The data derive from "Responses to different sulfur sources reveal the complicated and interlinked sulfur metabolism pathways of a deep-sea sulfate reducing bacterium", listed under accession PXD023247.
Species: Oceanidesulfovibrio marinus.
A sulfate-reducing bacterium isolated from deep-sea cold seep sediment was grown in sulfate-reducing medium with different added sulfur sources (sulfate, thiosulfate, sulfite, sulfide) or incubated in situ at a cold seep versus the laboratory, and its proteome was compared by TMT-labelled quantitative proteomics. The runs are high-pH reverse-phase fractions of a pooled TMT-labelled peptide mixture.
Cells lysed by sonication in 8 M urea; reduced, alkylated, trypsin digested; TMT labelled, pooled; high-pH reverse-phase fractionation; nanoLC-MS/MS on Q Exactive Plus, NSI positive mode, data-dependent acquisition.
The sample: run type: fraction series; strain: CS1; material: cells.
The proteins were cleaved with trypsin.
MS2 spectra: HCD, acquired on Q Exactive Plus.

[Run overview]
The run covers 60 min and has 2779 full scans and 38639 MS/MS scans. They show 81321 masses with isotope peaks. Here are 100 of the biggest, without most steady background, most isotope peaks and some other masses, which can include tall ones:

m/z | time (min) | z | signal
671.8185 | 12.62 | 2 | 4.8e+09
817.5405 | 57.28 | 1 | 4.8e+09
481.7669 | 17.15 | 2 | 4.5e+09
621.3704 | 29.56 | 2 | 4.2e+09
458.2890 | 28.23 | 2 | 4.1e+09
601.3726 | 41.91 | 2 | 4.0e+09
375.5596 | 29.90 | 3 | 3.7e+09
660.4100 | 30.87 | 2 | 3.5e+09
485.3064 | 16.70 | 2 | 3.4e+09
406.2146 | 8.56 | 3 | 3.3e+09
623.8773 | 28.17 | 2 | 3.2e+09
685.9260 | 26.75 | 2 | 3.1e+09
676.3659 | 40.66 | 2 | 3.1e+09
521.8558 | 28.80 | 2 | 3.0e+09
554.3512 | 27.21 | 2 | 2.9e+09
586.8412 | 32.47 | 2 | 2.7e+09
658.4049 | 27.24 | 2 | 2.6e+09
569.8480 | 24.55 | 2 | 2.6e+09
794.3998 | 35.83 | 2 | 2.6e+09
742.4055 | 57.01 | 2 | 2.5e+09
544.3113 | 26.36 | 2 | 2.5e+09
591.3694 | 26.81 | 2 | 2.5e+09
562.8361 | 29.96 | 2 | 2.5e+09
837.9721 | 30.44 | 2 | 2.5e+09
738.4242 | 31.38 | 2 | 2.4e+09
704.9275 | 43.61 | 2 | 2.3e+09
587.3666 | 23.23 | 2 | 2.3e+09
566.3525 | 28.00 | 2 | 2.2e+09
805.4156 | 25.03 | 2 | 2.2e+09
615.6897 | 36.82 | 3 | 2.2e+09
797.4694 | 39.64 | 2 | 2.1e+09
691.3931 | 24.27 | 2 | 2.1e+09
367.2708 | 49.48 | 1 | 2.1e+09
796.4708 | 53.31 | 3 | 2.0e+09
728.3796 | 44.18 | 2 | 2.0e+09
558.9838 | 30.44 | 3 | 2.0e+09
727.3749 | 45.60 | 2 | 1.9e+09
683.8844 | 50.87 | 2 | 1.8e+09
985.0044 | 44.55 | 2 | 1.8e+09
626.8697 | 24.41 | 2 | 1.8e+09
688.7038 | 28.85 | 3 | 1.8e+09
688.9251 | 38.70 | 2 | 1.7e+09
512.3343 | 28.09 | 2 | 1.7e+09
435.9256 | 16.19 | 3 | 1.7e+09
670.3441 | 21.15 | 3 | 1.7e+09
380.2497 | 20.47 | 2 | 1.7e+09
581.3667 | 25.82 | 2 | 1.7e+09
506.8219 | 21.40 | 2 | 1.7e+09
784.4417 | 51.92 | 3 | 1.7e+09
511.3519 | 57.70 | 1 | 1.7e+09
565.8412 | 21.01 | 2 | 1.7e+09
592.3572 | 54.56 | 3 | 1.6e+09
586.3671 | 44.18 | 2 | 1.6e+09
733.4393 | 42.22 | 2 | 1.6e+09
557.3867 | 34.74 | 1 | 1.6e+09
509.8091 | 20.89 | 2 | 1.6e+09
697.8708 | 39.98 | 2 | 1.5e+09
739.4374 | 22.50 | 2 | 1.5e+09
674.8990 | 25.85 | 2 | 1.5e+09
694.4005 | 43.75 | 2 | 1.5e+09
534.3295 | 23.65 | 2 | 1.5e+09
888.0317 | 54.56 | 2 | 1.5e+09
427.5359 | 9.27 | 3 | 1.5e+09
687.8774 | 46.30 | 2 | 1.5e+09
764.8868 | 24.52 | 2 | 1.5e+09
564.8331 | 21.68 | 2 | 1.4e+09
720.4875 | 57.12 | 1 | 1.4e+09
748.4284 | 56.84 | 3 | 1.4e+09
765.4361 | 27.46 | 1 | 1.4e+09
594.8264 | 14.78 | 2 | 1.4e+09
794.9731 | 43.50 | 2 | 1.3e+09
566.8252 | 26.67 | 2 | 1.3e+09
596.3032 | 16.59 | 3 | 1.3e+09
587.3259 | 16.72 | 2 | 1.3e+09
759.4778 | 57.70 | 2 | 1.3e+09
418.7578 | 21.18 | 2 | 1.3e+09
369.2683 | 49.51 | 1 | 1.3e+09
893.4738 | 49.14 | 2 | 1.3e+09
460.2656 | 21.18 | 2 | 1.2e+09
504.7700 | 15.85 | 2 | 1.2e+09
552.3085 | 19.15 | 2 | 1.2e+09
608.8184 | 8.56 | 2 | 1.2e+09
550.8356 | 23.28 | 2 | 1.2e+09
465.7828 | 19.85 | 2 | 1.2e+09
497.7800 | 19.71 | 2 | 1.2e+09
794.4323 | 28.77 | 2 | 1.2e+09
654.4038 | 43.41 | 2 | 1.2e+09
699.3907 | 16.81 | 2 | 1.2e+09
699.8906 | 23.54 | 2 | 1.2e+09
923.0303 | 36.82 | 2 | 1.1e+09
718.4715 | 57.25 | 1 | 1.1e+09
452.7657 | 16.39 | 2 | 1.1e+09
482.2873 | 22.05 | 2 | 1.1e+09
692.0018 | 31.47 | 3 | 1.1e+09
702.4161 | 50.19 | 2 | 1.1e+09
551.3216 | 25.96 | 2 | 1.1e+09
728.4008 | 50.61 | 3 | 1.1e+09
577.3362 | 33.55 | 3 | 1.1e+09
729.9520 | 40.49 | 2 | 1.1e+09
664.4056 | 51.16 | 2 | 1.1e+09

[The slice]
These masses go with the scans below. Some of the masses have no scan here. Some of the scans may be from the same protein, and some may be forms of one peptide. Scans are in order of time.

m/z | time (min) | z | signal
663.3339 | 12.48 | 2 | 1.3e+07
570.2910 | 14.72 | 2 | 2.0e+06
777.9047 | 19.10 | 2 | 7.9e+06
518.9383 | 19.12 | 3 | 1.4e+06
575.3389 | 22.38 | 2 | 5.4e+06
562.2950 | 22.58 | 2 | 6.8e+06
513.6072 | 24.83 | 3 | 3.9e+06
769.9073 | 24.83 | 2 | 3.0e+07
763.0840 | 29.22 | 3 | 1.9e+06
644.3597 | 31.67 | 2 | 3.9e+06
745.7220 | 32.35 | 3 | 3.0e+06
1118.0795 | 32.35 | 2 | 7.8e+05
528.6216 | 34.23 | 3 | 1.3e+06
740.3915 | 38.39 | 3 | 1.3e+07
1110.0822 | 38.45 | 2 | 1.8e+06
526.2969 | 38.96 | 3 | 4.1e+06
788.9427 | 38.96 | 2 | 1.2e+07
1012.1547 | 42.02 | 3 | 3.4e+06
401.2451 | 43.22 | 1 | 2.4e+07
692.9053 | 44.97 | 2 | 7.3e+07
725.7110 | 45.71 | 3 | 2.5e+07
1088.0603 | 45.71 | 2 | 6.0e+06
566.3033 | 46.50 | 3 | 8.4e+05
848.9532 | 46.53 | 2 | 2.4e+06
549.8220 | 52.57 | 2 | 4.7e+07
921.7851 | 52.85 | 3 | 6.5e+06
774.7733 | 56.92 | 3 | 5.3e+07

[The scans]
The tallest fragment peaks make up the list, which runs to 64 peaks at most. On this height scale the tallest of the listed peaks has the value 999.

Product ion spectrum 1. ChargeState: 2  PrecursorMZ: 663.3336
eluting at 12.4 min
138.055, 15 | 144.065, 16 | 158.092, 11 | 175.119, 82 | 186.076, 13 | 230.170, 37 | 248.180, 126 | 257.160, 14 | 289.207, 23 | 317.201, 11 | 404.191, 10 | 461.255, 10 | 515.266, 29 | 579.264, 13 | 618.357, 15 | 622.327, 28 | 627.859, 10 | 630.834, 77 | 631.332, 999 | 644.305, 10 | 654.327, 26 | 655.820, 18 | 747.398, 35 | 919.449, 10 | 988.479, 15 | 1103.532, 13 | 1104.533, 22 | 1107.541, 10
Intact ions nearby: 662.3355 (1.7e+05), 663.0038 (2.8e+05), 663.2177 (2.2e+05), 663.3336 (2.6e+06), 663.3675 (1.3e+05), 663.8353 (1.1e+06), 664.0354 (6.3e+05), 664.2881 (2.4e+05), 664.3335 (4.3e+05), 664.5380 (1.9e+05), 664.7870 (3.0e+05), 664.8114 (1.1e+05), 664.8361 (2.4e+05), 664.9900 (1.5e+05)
Match: [TMT6plex]-SM[Oxidation]DEVSSAVR, highly likely, 90%
Peak labels:
y1-NH3+: 158.092
y1+: 175.119
tag ion: 230.170
y2-NH3+: 257.160
a1+: 289.207
b1+: 317.201
b3-CH4SO+: 515.266
b3+: 579.264
y6+: 618.357
prec-CH4SO++: 631.332
b4-CH4SO+: 644.305
prec-H2O++: 654.327
y7+: 747.398
b8-CH4SO+: 988.479

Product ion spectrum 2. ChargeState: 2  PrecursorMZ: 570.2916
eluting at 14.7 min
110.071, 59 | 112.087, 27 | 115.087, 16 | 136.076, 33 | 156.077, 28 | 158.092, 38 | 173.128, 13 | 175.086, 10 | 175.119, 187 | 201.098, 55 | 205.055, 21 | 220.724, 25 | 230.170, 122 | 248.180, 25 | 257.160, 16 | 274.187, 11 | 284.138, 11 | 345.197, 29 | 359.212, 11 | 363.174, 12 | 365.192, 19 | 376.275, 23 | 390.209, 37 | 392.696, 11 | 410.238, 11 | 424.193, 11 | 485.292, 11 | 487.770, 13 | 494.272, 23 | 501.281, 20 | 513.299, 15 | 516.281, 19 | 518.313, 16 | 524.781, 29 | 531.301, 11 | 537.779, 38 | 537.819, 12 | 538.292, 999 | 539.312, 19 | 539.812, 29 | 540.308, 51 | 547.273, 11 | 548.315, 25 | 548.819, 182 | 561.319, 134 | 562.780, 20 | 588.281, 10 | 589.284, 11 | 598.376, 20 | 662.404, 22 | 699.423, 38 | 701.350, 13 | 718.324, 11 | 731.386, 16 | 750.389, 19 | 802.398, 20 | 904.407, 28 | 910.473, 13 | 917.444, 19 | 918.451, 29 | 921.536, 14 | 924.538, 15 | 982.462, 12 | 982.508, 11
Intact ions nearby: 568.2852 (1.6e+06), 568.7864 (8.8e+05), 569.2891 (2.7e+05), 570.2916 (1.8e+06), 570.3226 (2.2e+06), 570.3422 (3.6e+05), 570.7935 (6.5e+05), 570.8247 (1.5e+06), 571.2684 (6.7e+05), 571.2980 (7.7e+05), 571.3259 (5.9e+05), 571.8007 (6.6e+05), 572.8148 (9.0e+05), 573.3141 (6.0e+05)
Match: [TMT6plex]-DMAM[Oxidation]ATVR, highly likely, 85%; [TMT6plex]-DM[Oxidation]AMATVR, less likely, 5%
Peak labels (first sequence):
Imm-R-NH3: 112.087
y1-NH3+: 158.092
y1+: 175.119
tag ion: 230.170
y2-NH3+: 257.160
y2+: 274.187
b1+: 345.197
prec-CH4SO++: 538.292
b3+: 547.273
b5-CH4SO+: 701.350
y7-CH4SO+: 731.386
b6-CH4SO+: 802.398

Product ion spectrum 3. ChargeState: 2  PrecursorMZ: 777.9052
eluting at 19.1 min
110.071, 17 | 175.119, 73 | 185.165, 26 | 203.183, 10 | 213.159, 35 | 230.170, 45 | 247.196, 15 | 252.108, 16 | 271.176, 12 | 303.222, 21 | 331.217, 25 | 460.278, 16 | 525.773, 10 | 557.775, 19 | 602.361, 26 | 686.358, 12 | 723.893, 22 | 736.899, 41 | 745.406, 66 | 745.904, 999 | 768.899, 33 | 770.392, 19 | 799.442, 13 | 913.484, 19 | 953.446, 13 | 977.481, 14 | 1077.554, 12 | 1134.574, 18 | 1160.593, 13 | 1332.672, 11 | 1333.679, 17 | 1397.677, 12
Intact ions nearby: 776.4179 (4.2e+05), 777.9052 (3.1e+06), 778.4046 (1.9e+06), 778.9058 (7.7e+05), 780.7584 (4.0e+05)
Match: [TMT6plex]-TM[Oxidation]SATSEVGSAIR, highly likely, 90%
Peak labels:
y1+: 175.119
tag ion: 230.170
y2-NH3+: 271.176
a1+: 303.222
b1+: 331.217
y6+: 602.361
prec-CH4SO++: 745.904
prec-H2O++: 768.899
b7+: 953.446
y11+: 1077.554
y12-CH4SO+: 1160.593

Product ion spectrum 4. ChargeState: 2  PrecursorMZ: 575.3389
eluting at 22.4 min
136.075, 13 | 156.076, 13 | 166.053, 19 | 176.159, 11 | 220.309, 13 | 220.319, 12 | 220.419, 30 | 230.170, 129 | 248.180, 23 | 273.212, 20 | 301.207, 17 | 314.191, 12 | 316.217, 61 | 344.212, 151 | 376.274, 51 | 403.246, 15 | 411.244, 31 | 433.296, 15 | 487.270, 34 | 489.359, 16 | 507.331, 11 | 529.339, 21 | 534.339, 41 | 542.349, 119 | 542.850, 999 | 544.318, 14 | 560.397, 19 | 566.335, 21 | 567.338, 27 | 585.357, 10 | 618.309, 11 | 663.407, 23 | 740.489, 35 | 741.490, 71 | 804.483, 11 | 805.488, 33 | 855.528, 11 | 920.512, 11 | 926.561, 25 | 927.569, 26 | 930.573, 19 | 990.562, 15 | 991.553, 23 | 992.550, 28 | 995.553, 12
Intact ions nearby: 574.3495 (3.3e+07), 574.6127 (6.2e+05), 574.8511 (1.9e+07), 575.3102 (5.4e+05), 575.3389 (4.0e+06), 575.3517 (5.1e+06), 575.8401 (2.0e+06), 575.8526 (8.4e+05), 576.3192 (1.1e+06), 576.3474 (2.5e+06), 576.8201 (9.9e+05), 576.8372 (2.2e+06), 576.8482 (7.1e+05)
Match: [TMT6plex]-AADMVGK[TMT6plex], highly likely, 90%
Peak labels:
tag ion: 230.170
a1+: 273.212
b1+: 301.207
y1+: 376.274
y2+: 433.296
b3+: 487.270
prec-H2O++: 566.335
b4+: 618.309
y4+: 663.407

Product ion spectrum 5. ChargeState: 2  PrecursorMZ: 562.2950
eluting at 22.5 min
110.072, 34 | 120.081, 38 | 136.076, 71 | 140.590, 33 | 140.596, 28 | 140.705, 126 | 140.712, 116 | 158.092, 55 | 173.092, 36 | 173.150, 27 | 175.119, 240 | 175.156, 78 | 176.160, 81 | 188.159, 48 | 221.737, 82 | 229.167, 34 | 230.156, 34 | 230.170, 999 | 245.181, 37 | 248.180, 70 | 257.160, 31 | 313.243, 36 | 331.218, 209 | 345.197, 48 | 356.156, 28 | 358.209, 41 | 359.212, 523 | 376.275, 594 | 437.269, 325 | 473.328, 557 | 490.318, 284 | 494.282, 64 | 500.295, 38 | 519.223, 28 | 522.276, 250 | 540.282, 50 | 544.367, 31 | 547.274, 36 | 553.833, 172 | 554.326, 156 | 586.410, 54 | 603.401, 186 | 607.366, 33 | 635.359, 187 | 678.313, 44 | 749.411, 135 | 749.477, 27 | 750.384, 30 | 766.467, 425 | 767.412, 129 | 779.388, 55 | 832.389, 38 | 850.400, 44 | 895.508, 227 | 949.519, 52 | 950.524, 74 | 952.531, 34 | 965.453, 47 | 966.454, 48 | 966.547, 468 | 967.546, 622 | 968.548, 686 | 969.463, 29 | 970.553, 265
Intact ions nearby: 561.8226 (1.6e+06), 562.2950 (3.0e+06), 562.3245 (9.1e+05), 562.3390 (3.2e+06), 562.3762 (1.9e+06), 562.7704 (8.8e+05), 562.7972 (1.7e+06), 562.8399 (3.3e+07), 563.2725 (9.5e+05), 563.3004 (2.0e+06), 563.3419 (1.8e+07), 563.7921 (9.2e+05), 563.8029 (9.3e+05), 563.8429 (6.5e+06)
Compared with scan 2, this peptide measures about 15.99 Da lighter. Shared peaks include that scan's b1+, b3+ and y1+.
Match: [TMT6plex]-DMAMATVR, highly likely, 90%
Peak labels:
y1-NH3+: 158.092
y1+: 175.119
tag ion: 230.170
y2-NH3+: 257.160
b1+: 345.197
y3-NH3+: 358.209
b3+: 547.274
b4+: 678.313
y7+: 779.388
b6-H2O+: 832.389
b6+: 850.400

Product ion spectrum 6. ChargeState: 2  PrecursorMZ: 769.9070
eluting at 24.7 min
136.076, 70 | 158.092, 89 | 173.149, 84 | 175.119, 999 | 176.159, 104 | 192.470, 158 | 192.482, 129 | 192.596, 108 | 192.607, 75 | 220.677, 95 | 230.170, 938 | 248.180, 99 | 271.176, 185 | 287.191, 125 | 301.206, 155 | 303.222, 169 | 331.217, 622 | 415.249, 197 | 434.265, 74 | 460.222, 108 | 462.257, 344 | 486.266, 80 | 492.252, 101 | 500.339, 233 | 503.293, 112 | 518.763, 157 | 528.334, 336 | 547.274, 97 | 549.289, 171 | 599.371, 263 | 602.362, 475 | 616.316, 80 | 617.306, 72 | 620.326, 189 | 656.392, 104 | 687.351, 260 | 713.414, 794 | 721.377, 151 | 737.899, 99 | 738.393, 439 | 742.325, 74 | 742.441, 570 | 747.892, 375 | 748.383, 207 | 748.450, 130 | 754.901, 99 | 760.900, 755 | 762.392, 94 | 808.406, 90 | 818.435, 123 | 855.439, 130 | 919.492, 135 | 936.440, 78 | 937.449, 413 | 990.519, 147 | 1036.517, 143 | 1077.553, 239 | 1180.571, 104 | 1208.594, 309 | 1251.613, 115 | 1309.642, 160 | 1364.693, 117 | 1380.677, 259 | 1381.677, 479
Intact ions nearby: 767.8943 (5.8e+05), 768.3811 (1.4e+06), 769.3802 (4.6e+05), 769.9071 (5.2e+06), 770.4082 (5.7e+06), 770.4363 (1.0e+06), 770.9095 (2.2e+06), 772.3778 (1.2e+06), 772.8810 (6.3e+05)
Relative to scan 3, the neutral mass is about 16.00 Da lighter. The peaks in common include that scan's b1+, y1+, y6+ and y11+. Shifted by that mass: that scan's b7+ to 937.449.
Match: [TMT6plex]-TMSATSEVGSAIR, almost certain, 99%
Peak labels:
y1-NH3+: 158.092
y1+: 175.119
tag ion: 230.170
y2-NH3+: 271.176
a1+: 303.222
b1+: 331.217
a2+: 434.265
b2+: 462.257
y5-NH3+: 486.266
y5+: 503.293
b3+: 549.289
y6+: 602.362
b4+: 620.326
b5+: 721.377
prec-H2O++: 760.900
b6+: 808.406
y8+: 818.435
y9+: 919.492
b7+: 937.449
y10+: 990.519
b8+: 1036.517
y11+: 1077.553
b10+: 1180.571
y12+: 1208.594
b11+: 1251.613
b12+: 1364.693

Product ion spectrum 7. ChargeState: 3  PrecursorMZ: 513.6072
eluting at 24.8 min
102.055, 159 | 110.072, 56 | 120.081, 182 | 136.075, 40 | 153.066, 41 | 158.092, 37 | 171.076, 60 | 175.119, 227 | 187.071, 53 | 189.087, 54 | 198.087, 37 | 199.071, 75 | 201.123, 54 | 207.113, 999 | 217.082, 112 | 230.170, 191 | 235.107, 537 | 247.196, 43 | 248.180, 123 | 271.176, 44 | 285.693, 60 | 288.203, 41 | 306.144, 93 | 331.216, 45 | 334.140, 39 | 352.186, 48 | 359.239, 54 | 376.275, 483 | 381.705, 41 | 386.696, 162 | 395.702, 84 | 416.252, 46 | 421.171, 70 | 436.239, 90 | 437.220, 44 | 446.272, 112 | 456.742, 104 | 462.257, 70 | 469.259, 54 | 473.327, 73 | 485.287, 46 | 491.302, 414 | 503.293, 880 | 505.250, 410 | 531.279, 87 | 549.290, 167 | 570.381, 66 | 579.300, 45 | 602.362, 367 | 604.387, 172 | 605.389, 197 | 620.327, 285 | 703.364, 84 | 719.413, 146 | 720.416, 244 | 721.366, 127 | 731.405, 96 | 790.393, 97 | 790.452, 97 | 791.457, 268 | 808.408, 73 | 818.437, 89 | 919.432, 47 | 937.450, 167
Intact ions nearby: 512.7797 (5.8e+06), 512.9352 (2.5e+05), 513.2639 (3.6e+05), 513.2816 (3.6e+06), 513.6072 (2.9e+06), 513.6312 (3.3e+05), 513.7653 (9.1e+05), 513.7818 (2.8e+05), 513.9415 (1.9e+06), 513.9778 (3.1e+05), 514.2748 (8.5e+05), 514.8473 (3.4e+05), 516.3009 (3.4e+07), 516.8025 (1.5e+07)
Same neutral mass as scan 6, in a different charge state and at about the same time. The peaks in common include scan 6's b3+, b4+, b6+, b7+, y1+, y5+, y6+ and y8+.
Match: [TMT6plex]-TMSATSEVGSAIR, almost certain, 99%
Peak labels:
Imm-E: 102.055
y1-NH3+: 158.092
y1+: 175.119
tag ion: 230.170
y2-NH3+: 271.176
y2+: 288.203
b1+: 331.216
y3+: 359.239
y4+: 446.272
b2+: 462.257
y5-H2O+: 485.287
y5+: 503.293
b3-H2O+: 531.279
b3+: 549.290
y6+: 602.362
b4+: 620.327
b5-H2O+: 703.364
y7+: 731.405
b6-H2O+: 790.393
b6+: 808.408
y8+: 818.437
b7-H2O+: 919.432
b7+: 937.450

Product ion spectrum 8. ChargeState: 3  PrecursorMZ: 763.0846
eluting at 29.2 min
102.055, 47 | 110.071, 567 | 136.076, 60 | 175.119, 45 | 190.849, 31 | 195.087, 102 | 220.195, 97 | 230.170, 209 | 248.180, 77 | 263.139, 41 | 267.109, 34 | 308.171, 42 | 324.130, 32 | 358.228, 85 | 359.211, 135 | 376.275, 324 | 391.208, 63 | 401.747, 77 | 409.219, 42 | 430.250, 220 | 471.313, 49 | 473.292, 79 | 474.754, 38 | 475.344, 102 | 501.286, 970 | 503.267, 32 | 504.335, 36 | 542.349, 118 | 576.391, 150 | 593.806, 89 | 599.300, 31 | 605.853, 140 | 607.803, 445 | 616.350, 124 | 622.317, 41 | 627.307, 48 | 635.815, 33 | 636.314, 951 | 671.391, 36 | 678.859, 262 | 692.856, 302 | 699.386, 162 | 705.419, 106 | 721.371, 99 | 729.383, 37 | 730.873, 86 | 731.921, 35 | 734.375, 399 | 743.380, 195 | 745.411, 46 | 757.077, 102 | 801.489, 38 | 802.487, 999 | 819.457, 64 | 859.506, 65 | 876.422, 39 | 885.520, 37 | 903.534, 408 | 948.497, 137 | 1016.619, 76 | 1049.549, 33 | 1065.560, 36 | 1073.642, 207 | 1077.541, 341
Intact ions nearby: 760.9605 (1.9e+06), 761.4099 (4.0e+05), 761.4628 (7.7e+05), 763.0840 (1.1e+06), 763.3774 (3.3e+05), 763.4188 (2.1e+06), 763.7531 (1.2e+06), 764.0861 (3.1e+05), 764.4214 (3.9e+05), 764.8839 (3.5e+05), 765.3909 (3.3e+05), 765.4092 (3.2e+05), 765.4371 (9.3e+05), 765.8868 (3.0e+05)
Match: [TMT6plex]-QLAYNEEHGITPETVK[TMT6plex], almost certain, 99%
Peak labels:
Imm-E: 102.055
Imm-H: 110.071
Imm-Y: 136.076
HG internal: 195.087
tag ion: 230.170
EH internal: 267.109
HGI internal: 308.171
EHG internal: 324.130
b1+: 358.228
y1+: 376.275
y5++: 401.747
HGIT internal: 409.219
b2+: 471.313
y2+: 475.344
b3+: 542.349
y3+: 576.391
y9++: 605.853
b8++: 607.803
b9-H2O++: 627.307
b9++: 636.314
b10++: 692.856
b4+: 705.419
b11-H2O++: 734.375
b11++: 743.380
prec-H2O+++: 757.077
y5+: 802.487
b5+: 819.457
y6-H2O+: 885.520
y6+: 903.534
b6+: 948.497
y7+: 1016.619
a7+: 1049.549
y8+: 1073.642
b7+: 1077.541

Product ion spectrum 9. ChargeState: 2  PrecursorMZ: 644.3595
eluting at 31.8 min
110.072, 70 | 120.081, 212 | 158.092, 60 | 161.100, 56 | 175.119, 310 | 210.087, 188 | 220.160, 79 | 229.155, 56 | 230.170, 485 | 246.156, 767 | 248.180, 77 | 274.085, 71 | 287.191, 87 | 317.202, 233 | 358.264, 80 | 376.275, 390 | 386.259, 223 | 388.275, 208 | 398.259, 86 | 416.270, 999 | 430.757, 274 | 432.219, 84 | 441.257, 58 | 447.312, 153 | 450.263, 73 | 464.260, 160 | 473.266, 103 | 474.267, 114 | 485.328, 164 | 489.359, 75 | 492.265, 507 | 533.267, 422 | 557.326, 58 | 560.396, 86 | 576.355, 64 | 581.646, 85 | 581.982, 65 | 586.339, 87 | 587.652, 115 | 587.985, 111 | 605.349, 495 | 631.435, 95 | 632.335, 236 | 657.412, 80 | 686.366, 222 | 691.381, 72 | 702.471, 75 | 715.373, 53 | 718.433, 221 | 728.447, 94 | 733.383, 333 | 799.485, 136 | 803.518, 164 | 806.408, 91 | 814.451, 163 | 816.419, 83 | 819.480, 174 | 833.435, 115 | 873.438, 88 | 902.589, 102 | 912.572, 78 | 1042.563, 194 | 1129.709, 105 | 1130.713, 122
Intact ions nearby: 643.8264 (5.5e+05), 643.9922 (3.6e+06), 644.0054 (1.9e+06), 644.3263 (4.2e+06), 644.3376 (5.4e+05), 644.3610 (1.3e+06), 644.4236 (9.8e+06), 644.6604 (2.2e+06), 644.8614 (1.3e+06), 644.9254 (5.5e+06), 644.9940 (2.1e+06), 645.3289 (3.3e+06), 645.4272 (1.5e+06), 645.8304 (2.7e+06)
Match: [TMT6plex]-GEAVLDLDAR, almost certain, 99%
Peak labels:
y1-NH3+: 158.092
y1+: 175.119
tag ion: 230.170
y2+: 246.156
b1+: 287.191
y4+: 474.267
y9-H2O++: 492.265
b4+: 586.339
b6+: 814.451
b8+: 1042.563

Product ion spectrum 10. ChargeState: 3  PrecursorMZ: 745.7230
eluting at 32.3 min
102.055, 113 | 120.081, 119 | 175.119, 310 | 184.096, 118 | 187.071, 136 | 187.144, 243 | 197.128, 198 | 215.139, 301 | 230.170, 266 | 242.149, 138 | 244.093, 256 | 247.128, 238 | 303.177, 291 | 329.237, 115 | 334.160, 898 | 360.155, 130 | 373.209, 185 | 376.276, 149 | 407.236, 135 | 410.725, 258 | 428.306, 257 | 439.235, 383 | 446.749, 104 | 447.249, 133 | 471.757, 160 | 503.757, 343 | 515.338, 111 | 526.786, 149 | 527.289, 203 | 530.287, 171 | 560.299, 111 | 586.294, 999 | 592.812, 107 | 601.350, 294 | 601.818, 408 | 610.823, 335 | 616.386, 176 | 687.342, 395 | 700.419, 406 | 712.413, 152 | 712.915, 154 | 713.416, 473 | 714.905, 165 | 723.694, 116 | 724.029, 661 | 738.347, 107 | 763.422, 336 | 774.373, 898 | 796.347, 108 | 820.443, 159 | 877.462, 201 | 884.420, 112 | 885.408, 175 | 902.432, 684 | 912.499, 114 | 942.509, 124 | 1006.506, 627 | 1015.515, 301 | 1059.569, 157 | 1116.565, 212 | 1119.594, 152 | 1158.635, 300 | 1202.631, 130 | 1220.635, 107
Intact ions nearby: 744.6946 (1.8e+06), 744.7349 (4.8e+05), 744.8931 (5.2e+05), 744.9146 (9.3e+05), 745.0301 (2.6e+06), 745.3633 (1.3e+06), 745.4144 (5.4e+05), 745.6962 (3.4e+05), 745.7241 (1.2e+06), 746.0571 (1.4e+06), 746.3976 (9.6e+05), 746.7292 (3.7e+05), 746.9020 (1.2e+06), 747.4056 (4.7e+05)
Match: [TMT6plex]-VVSTM[Oxidation]GGELTLQSTPGEGAR, almost certain, 99%
Peak labels:
Imm-E: 102.055
y1+: 175.119
GE internal: 187.071
LT-CO internal: 187.144
LT-H2O internal: 197.128
LT internal: 215.139
tag ion: 230.170
LQ internal: 242.149
GGE internal: 244.093
y3+: 303.177
b1+: 329.237
b2+: 428.306
b3+: 515.338
y6+: 586.294
b4+: 616.386
y7+: 687.342
b5+: 763.422
y8+: 774.373
b6+: 820.443
b7+: 877.462
y9-H2O+: 884.420
y9-NH3+: 885.408
y9+: 902.432
b8-CH4SO+: 942.509
b8+: 1006.506
y10+: 1015.515
y11+: 1116.565
b9+: 1119.594
b10-H2O+: 1202.631
b10+: 1220.635

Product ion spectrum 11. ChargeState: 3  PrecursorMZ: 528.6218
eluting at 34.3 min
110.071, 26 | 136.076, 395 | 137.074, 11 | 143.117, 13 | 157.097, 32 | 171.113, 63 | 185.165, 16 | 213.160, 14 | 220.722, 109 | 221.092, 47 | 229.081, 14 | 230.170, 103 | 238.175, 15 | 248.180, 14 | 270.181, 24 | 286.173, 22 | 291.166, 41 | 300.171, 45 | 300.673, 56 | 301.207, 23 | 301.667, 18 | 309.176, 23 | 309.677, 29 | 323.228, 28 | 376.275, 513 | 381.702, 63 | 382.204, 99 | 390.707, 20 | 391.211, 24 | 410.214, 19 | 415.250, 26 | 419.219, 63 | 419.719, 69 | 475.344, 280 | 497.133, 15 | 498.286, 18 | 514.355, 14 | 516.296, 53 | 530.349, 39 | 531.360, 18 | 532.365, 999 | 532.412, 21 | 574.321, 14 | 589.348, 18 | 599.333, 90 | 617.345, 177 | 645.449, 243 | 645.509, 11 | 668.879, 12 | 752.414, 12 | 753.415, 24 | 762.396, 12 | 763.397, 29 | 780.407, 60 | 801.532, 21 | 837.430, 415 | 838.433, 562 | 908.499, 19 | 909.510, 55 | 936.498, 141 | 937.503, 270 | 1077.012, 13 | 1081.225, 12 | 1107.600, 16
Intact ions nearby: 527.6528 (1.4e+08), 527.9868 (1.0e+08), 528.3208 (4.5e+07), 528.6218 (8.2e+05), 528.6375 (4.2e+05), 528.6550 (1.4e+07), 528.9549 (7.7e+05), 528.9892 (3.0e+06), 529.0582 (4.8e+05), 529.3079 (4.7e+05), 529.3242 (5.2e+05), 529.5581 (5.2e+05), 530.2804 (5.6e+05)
Match: not identified
Seems to contain ions of: [TMT6plex]-ANTTYGVIGVK[TMT6plex], 3+, precursor 527.65. Ions: y1+ 376.275, b2+ 415.250, y2+ 475.344, b3+ 516.296, y3+ 532.365, b4+ 617.345, y4+ 645.449, b5+ 780.407, b6+ 837.430, b7+ 936.498

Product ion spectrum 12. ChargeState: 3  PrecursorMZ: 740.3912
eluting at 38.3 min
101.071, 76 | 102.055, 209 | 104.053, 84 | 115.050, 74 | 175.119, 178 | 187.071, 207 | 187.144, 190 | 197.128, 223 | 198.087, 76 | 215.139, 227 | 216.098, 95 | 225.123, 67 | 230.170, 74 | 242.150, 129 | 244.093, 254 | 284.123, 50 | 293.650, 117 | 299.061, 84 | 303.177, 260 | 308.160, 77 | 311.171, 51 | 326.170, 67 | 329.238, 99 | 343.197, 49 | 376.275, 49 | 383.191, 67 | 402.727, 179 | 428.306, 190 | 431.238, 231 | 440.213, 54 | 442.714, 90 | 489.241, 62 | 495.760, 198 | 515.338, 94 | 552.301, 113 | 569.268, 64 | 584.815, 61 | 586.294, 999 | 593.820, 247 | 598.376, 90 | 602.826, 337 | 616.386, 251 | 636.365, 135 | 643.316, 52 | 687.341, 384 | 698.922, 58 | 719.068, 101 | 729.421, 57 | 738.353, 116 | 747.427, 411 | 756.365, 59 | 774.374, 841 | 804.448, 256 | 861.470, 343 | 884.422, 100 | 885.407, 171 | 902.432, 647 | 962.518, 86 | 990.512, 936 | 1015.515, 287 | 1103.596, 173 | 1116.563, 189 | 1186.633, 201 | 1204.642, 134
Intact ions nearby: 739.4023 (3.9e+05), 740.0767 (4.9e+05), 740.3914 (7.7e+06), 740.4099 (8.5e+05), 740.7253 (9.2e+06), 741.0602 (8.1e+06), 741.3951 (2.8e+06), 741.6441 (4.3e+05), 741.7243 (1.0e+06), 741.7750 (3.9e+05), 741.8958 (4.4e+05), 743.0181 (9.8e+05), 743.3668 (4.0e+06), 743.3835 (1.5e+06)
Relative to scan 10, this peptide measures about 16.00 Da lighter. The peaks in common include that scan's y1+, y3+, y6+, y7+, y8+, y9+, y10+ and y11+. Moved by the same mass: that scan's b5+ to 747.427, b6+ to 804.448, b7+ to 861.470, b8+ to 990.512, b9+ to 1103.596.
Match: [TMT6plex]-VVSTMGGELTLQSTPGEGAR, almost certain, 99%
Peak labels:
Imm-Q: 101.071
Imm-E: 102.055
Imm-M: 104.053
GG internal: 115.050
y1+: 175.119
GE internal: 187.071
LT-CO internal: 187.144
LT-H2O internal: 197.128
QS-H2O internal: 198.087
LT internal: 215.139
QS internal: 216.098
tag ion: 230.170
LQ internal: 242.150
GGE internal: 244.093
PGE internal: 284.123
y6++: 293.650
y3+: 303.177
b1+: 329.238
TLQ internal: 343.197
b2+: 428.306
y9-H2O++: 442.714
y5+: 489.241
b3+: 515.338
y6-NH3+: 569.268
y6+: 586.294
b4-H2O+: 598.376
b4+: 616.386
y7+: 687.341
b5-H2O+: 729.421
b5+: 747.427
y8-H2O+: 756.365
y8+: 774.374
b6+: 804.448
b7+: 861.470
y9-H2O+: 884.422
y9-NH3+: 885.407
y9+: 902.432
a8+: 962.518
b8+: 990.512
y10+: 1015.515
b9+: 1103.596
y11+: 1116.563
b10-H2O+: 1186.633
b10+: 1204.642

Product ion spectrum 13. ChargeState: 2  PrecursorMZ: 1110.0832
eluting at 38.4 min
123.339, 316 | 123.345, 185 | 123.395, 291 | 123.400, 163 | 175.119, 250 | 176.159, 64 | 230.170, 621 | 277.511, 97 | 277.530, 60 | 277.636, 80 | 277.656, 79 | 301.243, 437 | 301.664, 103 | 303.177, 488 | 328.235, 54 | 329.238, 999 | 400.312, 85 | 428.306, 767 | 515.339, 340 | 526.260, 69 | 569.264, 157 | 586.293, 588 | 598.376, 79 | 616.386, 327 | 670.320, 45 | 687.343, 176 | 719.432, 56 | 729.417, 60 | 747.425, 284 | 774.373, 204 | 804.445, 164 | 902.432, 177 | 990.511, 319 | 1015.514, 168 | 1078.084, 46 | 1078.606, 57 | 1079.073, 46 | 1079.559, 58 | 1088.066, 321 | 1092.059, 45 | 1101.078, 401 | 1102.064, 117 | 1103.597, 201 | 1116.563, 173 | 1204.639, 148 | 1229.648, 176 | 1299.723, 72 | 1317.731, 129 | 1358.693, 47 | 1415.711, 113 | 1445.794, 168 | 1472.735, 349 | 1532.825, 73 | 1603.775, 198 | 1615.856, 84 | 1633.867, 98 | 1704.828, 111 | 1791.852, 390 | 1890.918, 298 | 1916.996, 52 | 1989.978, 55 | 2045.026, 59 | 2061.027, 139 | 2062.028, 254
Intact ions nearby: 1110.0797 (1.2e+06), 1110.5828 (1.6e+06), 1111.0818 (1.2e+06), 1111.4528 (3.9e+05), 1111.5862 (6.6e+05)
The same neutral mass as scan 12, in a different charge state and at about the same time. Recurring here: that scan's y1+, y3+, y6+, y7+, y8+, y9+, y10+ and y11+.
Match: [TMT6plex]-VVSTMGGELTLQSTPGEGAR, almost certain, 99%
Peak labels:
y1+: 175.119
tag ion: 230.170
a1+: 301.243
y3+: 303.177
b1+: 329.238
a2+: 400.312
b2+: 428.306
b3+: 515.339
y6-NH3+: 569.264
y6+: 586.293
b4-H2O+: 598.376
b4+: 616.386
y7-NH3+: 670.320
y7+: 687.343
a5+: 719.432
b5-H2O+: 729.417
b5+: 747.425
y8+: 774.373
b6+: 804.445
y9+: 902.432
b8+: 990.511
y10+: 1015.514
prec-H2O++: 1101.078
b9+: 1103.597
y11+: 1116.563
b10+: 1204.639
y12+: 1229.648
b11-H2O+: 1299.723
b11+: 1317.731
y13+: 1358.693
y14+: 1415.711
b12+: 1445.794
y15+: 1472.735
b13+: 1532.825
y16+: 1603.775
b14-H2O+: 1615.856
b14+: 1633.867
y17+: 1704.828
y18+: 1791.852
y19+: 1890.918
b17+: 1916.996
b19+: 2045.026

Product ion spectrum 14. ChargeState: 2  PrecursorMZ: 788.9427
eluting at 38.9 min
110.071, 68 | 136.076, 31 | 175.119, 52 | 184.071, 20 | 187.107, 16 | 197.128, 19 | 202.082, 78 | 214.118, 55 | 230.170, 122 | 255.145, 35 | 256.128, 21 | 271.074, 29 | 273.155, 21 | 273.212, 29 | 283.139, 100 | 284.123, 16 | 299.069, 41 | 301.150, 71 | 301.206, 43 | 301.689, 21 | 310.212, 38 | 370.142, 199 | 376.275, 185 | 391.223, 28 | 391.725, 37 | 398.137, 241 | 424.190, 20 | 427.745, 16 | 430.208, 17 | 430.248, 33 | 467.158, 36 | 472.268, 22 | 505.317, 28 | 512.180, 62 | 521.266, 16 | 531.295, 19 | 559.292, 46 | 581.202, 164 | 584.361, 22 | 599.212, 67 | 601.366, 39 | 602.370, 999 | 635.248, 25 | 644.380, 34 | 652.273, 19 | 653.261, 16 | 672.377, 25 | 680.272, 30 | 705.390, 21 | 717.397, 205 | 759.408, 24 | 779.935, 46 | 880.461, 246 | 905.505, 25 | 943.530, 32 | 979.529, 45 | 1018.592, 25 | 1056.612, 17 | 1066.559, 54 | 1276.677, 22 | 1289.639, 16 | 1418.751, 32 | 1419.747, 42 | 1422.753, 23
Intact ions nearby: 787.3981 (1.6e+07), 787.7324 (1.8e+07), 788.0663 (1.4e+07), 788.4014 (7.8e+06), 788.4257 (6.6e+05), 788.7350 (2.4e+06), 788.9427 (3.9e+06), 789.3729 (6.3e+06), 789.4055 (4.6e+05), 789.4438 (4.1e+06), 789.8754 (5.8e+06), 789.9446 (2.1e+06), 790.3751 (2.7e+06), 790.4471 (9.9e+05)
Match: [TMT6plex]-AEELSLAIATSSR, highly likely, 90%
Peak labels:
y1+: 175.119
tag ion: 230.170
a1+: 273.212
b1+: 301.206
b2+: 430.248
y5+: 521.266
a3+: 531.295
b3+: 559.292
a4+: 644.380
b4+: 672.377
y7+: 705.390
b5+: 759.408
prec-H2O++: 779.935
y9+: 905.505
b7+: 943.530
y10+: 1018.592
b8+: 1056.612
y12+: 1276.677

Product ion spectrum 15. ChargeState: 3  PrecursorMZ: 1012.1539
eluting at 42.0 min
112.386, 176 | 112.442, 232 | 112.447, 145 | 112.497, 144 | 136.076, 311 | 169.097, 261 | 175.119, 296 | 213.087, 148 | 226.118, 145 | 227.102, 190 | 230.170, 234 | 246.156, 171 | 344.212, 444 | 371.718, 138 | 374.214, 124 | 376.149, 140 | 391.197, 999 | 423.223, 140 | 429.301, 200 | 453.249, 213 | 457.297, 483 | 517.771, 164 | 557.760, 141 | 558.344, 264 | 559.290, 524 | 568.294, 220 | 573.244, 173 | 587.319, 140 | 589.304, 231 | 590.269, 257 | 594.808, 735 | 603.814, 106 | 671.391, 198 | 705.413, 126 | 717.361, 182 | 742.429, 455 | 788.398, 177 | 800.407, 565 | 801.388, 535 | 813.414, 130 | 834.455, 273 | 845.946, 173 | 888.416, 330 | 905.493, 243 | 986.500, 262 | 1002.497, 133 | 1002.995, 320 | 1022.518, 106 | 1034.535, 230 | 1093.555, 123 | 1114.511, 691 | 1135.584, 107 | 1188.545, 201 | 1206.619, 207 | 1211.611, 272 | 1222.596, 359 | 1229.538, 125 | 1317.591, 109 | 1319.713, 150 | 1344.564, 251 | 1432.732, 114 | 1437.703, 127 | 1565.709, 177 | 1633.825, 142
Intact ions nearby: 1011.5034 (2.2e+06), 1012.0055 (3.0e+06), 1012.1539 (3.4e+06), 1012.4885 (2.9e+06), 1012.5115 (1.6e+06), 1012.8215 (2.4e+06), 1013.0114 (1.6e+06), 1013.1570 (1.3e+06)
Match: [TMT6plex]-AGVVDAYETALSGNIDDPESPDSQQAR, almost certain, 99%
Peak labels:
Imm-Y: 136.076
y1+: 175.119
tag ion: 230.170
y2+: 246.156
y3+: 374.214
a3+: 429.301
b3+: 457.297
y10++: 557.760
y5+: 589.304
b5+: 671.391
b6+: 742.429
y7+: 801.388
y8+: 888.416
b7+: 905.493
b8+: 1034.535
y10+: 1114.511
b9+: 1135.584
b10+: 1206.619
y11+: 1229.538
b11+: 1319.713
y12+: 1344.564
Probably mixed in: [TMT6plex]-NITFEGMAEPLPSC[Carbamidomethyl]AR, 2+, precursor 1011.50. Ions: b3+ 558.344, y5+ 590.269, b4+ 705.413, y7+ 800.407, b5+ 834.455, b7+ 1022.518, b8+ 1093.555, y11+ 1188.545, b9+ 1222.596, y12+ 1317.591, b11+ 1432.732, y14+ 1565.709

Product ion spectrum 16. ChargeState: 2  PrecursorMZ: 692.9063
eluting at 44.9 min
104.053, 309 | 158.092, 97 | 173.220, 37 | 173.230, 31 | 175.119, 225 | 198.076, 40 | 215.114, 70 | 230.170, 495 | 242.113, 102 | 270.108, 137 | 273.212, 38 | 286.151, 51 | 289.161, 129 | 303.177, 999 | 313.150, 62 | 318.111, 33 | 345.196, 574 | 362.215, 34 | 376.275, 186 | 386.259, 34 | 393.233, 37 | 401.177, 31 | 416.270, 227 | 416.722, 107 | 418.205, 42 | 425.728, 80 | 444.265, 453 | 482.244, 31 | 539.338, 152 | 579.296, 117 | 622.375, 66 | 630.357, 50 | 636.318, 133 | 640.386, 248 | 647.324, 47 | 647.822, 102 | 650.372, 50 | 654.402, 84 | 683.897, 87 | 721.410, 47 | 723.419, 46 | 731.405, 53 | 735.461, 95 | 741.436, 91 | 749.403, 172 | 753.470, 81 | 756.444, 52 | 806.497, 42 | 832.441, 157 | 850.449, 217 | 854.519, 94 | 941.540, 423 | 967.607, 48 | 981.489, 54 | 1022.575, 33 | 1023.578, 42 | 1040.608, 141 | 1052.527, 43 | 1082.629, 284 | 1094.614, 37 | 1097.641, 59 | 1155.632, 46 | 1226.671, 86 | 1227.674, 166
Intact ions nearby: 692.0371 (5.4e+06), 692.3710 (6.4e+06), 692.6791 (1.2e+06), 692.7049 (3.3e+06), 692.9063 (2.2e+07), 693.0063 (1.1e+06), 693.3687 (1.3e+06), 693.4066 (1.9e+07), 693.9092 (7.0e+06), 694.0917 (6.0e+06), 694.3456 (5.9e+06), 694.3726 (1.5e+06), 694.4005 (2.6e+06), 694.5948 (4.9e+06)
Match: [TMT6plex]-DVPISLLDAGR, almost certain, 99%
Peak labels:
y1-NH3+: 158.092
y1+: 175.119
y2-NH3+: 215.114
tag ion: 230.170
y3-NH3+: 286.151
y3+: 303.177
b1+: 345.196
y4-NH3+: 401.177
a2+: 416.270
y4+: 418.205
b2+: 444.265
b4+: 654.402
prec-H2O++: 683.897
b5-H2O+: 723.419
y7+: 731.405
b5+: 741.436
b6+: 854.519
y9+: 941.540
b7+: 967.607
y10-NH3+: 1023.578
y10+: 1040.608
b8+: 1082.629

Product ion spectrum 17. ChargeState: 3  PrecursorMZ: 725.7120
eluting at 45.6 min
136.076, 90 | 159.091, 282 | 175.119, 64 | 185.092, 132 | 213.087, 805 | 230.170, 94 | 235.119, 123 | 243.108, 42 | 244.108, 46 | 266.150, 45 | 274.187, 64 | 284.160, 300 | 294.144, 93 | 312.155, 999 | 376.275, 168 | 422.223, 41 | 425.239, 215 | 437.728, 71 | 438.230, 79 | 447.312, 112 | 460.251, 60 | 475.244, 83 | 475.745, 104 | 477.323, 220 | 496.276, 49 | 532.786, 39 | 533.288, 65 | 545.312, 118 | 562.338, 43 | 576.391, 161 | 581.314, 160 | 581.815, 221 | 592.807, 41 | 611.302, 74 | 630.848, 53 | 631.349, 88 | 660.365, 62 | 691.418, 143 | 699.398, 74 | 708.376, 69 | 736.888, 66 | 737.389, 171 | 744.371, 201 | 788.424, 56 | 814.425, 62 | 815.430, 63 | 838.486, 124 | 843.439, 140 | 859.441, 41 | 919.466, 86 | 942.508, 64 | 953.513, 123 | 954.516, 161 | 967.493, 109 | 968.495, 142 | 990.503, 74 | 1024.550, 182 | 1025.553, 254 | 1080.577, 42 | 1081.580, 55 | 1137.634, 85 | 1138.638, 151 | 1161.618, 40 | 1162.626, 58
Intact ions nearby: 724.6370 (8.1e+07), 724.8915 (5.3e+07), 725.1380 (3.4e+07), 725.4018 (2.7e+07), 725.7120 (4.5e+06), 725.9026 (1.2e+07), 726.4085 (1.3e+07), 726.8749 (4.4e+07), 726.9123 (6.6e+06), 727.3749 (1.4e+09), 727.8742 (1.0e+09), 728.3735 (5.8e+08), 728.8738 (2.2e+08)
Match: [TMT6plex]-AEAGADVVNQAMQSIGEVR with an M+1 precursor, highly likely, 90%
Peak labels:
y1+: 175.119
tag ion: 230.170
y2+: 274.187
y4+: 460.251
y6+: 660.365
b6+: 744.371
y7+: 788.424
b7+: 843.439
y8+: 919.466
b8+: 942.508
y9+: 990.503

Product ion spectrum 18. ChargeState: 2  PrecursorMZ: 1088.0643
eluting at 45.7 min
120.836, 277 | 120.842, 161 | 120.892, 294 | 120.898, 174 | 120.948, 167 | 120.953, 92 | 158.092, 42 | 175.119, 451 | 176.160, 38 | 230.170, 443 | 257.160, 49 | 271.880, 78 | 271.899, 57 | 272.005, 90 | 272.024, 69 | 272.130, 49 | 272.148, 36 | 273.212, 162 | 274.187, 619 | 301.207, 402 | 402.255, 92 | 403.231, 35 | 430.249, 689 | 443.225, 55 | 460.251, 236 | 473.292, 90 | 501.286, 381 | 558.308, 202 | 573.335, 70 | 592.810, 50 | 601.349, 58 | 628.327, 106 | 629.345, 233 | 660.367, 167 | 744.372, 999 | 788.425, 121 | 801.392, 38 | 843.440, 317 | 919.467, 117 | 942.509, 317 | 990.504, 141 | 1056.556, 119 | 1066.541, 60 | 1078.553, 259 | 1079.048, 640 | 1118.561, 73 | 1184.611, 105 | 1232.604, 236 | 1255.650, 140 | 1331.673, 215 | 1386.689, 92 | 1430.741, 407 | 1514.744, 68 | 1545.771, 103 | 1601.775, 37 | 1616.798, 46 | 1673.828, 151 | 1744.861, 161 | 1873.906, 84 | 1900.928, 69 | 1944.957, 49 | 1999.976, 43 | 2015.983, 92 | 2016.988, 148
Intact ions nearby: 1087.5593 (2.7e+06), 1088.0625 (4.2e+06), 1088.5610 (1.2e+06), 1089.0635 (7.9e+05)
Match: [TMT6plex]-AEAGADVVNQAMQSIGEVR with an M+1 precursor, almost certain, 99%
Peak labels:
y1-NH3+: 158.092
y1+: 175.119
tag ion: 230.170
y2-NH3+: 257.160
a1+: 273.212
y2+: 274.187
b1+: 301.207
a2+: 402.255
y3+: 403.231
b2+: 430.249
y4-NH3+: 443.225
y4+: 460.251
a3+: 473.292
b3+: 501.286
b4+: 558.308
y5+: 573.335
a5+: 601.349
b5+: 629.345
y6+: 660.367
b6+: 744.372
y7+: 788.425
b7+: 843.440
y8+: 919.467
b8+: 942.509
y9+: 990.504
b9+: 1056.556
prec-H2O++: 1078.553
prec-NH3++: 1079.048
y10+: 1118.561
b10+: 1184.611
y11+: 1232.604
b11+: 1255.650
y12+: 1331.673
b12+: 1386.689
y13+: 1430.741
b13+: 1514.744
y14+: 1545.771
b14+: 1601.775
y15+: 1616.798
y16+: 1673.828
y17+: 1744.861
y18+: 1873.906
b17+: 1900.928

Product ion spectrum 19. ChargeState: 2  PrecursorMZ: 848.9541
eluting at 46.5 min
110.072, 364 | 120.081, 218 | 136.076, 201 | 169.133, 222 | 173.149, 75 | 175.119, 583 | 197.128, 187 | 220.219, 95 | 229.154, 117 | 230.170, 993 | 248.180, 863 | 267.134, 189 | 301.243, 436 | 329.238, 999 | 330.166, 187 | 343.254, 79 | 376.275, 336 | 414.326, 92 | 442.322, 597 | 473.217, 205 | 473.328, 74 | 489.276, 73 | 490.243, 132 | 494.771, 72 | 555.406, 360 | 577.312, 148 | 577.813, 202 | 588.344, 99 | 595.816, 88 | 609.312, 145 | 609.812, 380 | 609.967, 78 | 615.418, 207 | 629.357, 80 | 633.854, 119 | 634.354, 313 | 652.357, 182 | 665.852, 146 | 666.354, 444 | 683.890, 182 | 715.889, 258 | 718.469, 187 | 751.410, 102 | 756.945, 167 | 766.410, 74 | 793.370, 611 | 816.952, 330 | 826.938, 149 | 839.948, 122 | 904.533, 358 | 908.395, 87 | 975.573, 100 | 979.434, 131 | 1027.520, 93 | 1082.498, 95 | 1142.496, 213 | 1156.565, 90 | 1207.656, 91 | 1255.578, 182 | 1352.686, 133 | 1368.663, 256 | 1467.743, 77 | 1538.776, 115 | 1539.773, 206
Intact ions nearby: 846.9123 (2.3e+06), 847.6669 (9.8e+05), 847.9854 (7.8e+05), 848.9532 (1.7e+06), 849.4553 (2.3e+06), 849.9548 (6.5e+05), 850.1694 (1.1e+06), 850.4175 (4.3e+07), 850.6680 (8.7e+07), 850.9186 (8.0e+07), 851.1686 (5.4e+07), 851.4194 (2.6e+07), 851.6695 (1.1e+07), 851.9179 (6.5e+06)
Match: [TMT6plex]-VILYADAMTPSMR, almost certain, 99%
Peak labels:
Imm-Y: 136.076
y1+: 175.119
tag ion: 230.170
a1+: 301.243
b1+: 329.238
a2+: 414.326
b2+: 442.322
y4-NH3+: 473.217
y4+: 490.243
b3+: 555.406
b4+: 718.469
y7+: 793.370
prec-H2O++: 839.948
b6+: 904.533
y8+: 908.395
b7+: 975.573
y9+: 979.434
y10+: 1142.496
b9+: 1207.656
y11+: 1255.578
y12+: 1368.663

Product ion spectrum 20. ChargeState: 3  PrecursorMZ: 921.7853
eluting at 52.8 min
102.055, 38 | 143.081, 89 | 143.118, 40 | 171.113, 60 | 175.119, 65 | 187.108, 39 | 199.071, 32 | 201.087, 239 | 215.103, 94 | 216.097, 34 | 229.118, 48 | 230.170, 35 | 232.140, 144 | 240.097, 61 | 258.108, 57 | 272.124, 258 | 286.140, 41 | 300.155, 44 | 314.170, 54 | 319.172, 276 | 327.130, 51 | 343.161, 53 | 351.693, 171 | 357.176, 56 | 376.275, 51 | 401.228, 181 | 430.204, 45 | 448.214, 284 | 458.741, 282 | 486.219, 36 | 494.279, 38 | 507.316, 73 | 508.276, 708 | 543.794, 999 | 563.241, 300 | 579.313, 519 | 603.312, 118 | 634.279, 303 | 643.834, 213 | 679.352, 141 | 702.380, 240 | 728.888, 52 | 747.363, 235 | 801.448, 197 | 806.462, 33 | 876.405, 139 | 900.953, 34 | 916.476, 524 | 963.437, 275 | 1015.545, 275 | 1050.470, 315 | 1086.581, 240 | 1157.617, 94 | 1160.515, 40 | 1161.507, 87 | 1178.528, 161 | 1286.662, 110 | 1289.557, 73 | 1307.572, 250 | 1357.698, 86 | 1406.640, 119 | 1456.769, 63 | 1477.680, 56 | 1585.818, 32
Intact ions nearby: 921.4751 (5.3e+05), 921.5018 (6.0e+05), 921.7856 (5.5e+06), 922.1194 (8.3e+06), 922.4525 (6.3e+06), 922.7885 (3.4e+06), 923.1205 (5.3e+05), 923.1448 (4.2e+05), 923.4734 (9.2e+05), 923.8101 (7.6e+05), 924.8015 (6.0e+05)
Match: [TMT6plex]-NMQVVDVAAEAVEQSSELADESGR, almost certain, 99%
Peak labels:
Imm-E: 102.055
AA internal: 143.081
VA-CO internal: 143.118
VA internal: 171.113
y1+: 175.119
VD-CO internal: 187.108
AE internal: 201.087
VD internal: 215.103
y4-NH3++: 216.097
VE internal: 229.118
tag ion: 230.170
y2+: 232.140
EQ-H2O internal: 240.097
EQ internal: 258.108
AAE internal: 272.124
DVA internal: 286.140
EAV internal: 300.155
VVD internal: 314.170
y3+: 319.172
AAEA internal: 343.161
VEQ internal: 357.176
y4-H2O+: 430.204
y4+: 448.214
y5+: 563.241
b3+: 603.312
y6+: 634.279
b4+: 702.380
y7+: 747.363
b5+: 801.448
y8+: 876.405
b6+: 916.476
y9+: 963.437
b7+: 1015.545
y10+: 1050.470
b8+: 1086.581
b9+: 1157.617
y11-H2O+: 1160.515
y11-NH3+: 1161.507
y11+: 1178.528
b10+: 1286.662
y12-H2O+: 1289.557
y12+: 1307.572
b11+: 1357.698
y13+: 1406.640
b12+: 1456.769
y14+: 1477.680
b13+: 1585.818

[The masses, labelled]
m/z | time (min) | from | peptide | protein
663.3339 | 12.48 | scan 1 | [TMT6plex]-SM[Oxidation]DEVSSAVR | HAMP domain-containing protein (A0ABX6NGQ5)
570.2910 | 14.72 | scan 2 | [TMT6plex]-DMAM[Oxidation]ATVR (site uncertain) | Efflux RND transporter permease subunit (A0ABX6NHL8)
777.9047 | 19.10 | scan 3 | [TMT6plex]-TM[Oxidation]SATSEVGSAIR | HAMP domain-containing protein (A0ABX6NGQ5)
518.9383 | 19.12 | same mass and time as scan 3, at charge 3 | [TMT6plex]-TM[Oxidation]SATSEVGSAIR | HAMP domain-containing protein (A0ABX6NGQ5)
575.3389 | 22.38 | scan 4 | [TMT6plex]-AADMVGK[TMT6plex] | HAMP domain-containing protein (A0ABX6NGQ5)
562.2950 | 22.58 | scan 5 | [TMT6plex]-DMAMATVR | Efflux RND transporter permease subunit (A0ABX6NHL8)
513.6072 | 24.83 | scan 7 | [TMT6plex]-TMSATSEVGSAIR | HAMP domain-containing protein (A0ABX6NGQ5)
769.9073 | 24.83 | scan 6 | [TMT6plex]-TMSATSEVGSAIR | HAMP domain-containing protein (A0ABX6NGQ5)
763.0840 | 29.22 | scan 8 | [TMT6plex]-QLAYNEEHGITPETVK[TMT6plex] | uvrB
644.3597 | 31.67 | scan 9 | [TMT6plex]-GEAVLDLDAR | Efflux RND transporter permease subunit (A0ABX6NHL8)
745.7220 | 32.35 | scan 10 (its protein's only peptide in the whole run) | [TMT6plex]-VVSTM[Oxidation]GGELTLQSTPGEGAR | histidine kinase (A0A6P1ZCE0) (rests on one peptide)
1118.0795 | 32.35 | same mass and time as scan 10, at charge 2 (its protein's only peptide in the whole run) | [TMT6plex]-VVSTM[Oxidation]GGELTLQSTPGEGAR | histidine kinase (A0A6P1ZCE0) (rests on one peptide)
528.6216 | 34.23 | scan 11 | unknown | -
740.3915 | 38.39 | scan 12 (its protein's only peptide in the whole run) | [TMT6plex]-VVSTMGGELTLQSTPGEGAR | histidine kinase (A0A6P1ZCE0) (rests on one peptide)
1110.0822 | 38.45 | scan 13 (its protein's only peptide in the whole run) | [TMT6plex]-VVSTMGGELTLQSTPGEGAR | histidine kinase (A0A6P1ZCE0) (rests on one peptide)
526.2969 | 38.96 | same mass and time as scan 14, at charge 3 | [TMT6plex]-AEELSLAIATSSR | HAMP domain-containing protein (A0ABX6NGQ5)
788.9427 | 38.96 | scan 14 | [TMT6plex]-AEELSLAIATSSR | HAMP domain-containing protein (A0ABX6NGQ5)
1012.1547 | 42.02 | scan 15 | [TMT6plex]-AGVVDAYETALSGNIDDPESPDSQQAR | HAMP domain-containing protein (A0ABX6NGQ5)
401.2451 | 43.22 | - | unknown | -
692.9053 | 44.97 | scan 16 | [TMT6plex]-DVPISLLDAGR | HAMP domain-containing protein (A0ABX6NGQ5)
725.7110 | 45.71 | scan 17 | [TMT6plex]-AEAGADVVNQAMQSIGEVR with an M+1 precursor | HAMP domain-containing protein (A0ABX6NGQ5)
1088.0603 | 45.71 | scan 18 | [TMT6plex]-AEAGADVVNQAMQSIGEVR with an M+1 precursor | HAMP domain-containing protein (A0ABX6NGQ5)
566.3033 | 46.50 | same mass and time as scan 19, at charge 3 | [TMT6plex]-VILYADAMTPSMR | uvrB
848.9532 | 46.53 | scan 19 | [TMT6plex]-VILYADAMTPSMR | uvrB
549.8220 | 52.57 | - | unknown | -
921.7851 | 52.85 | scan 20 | [TMT6plex]-NMQVVDVAAEAVEQSSELADESGR | HAMP domain-containing protein (A0ABX6NGQ5)
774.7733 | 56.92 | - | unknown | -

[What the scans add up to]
- Scans 1, 3, 4, 6, 7, 14, 15, 16, 17, 18 and 20: 8 peptides of HAMP domain-containing protein (E8L03_08065, A0ABX6NGQ5). These scans cover residues 46-58, 71-97, 107-113, 264-274, 603-621, 690-702, 711-734 and 784-793 of its 808 residues.
- Scans 2, 5 and 9: 2 peptides of Efflux RND transporter permease subunit (E8L03_12225, A0ABX6NHL8). These scans cover residues 96-103 and 880-889 of its 1090 residues.
- Scans 8 and 19: 2 peptides of UvrABC system protein B (uvrB, A0A6P1ZIX3). These scans cover residues 550-562 and 575-590 of its 675 residues.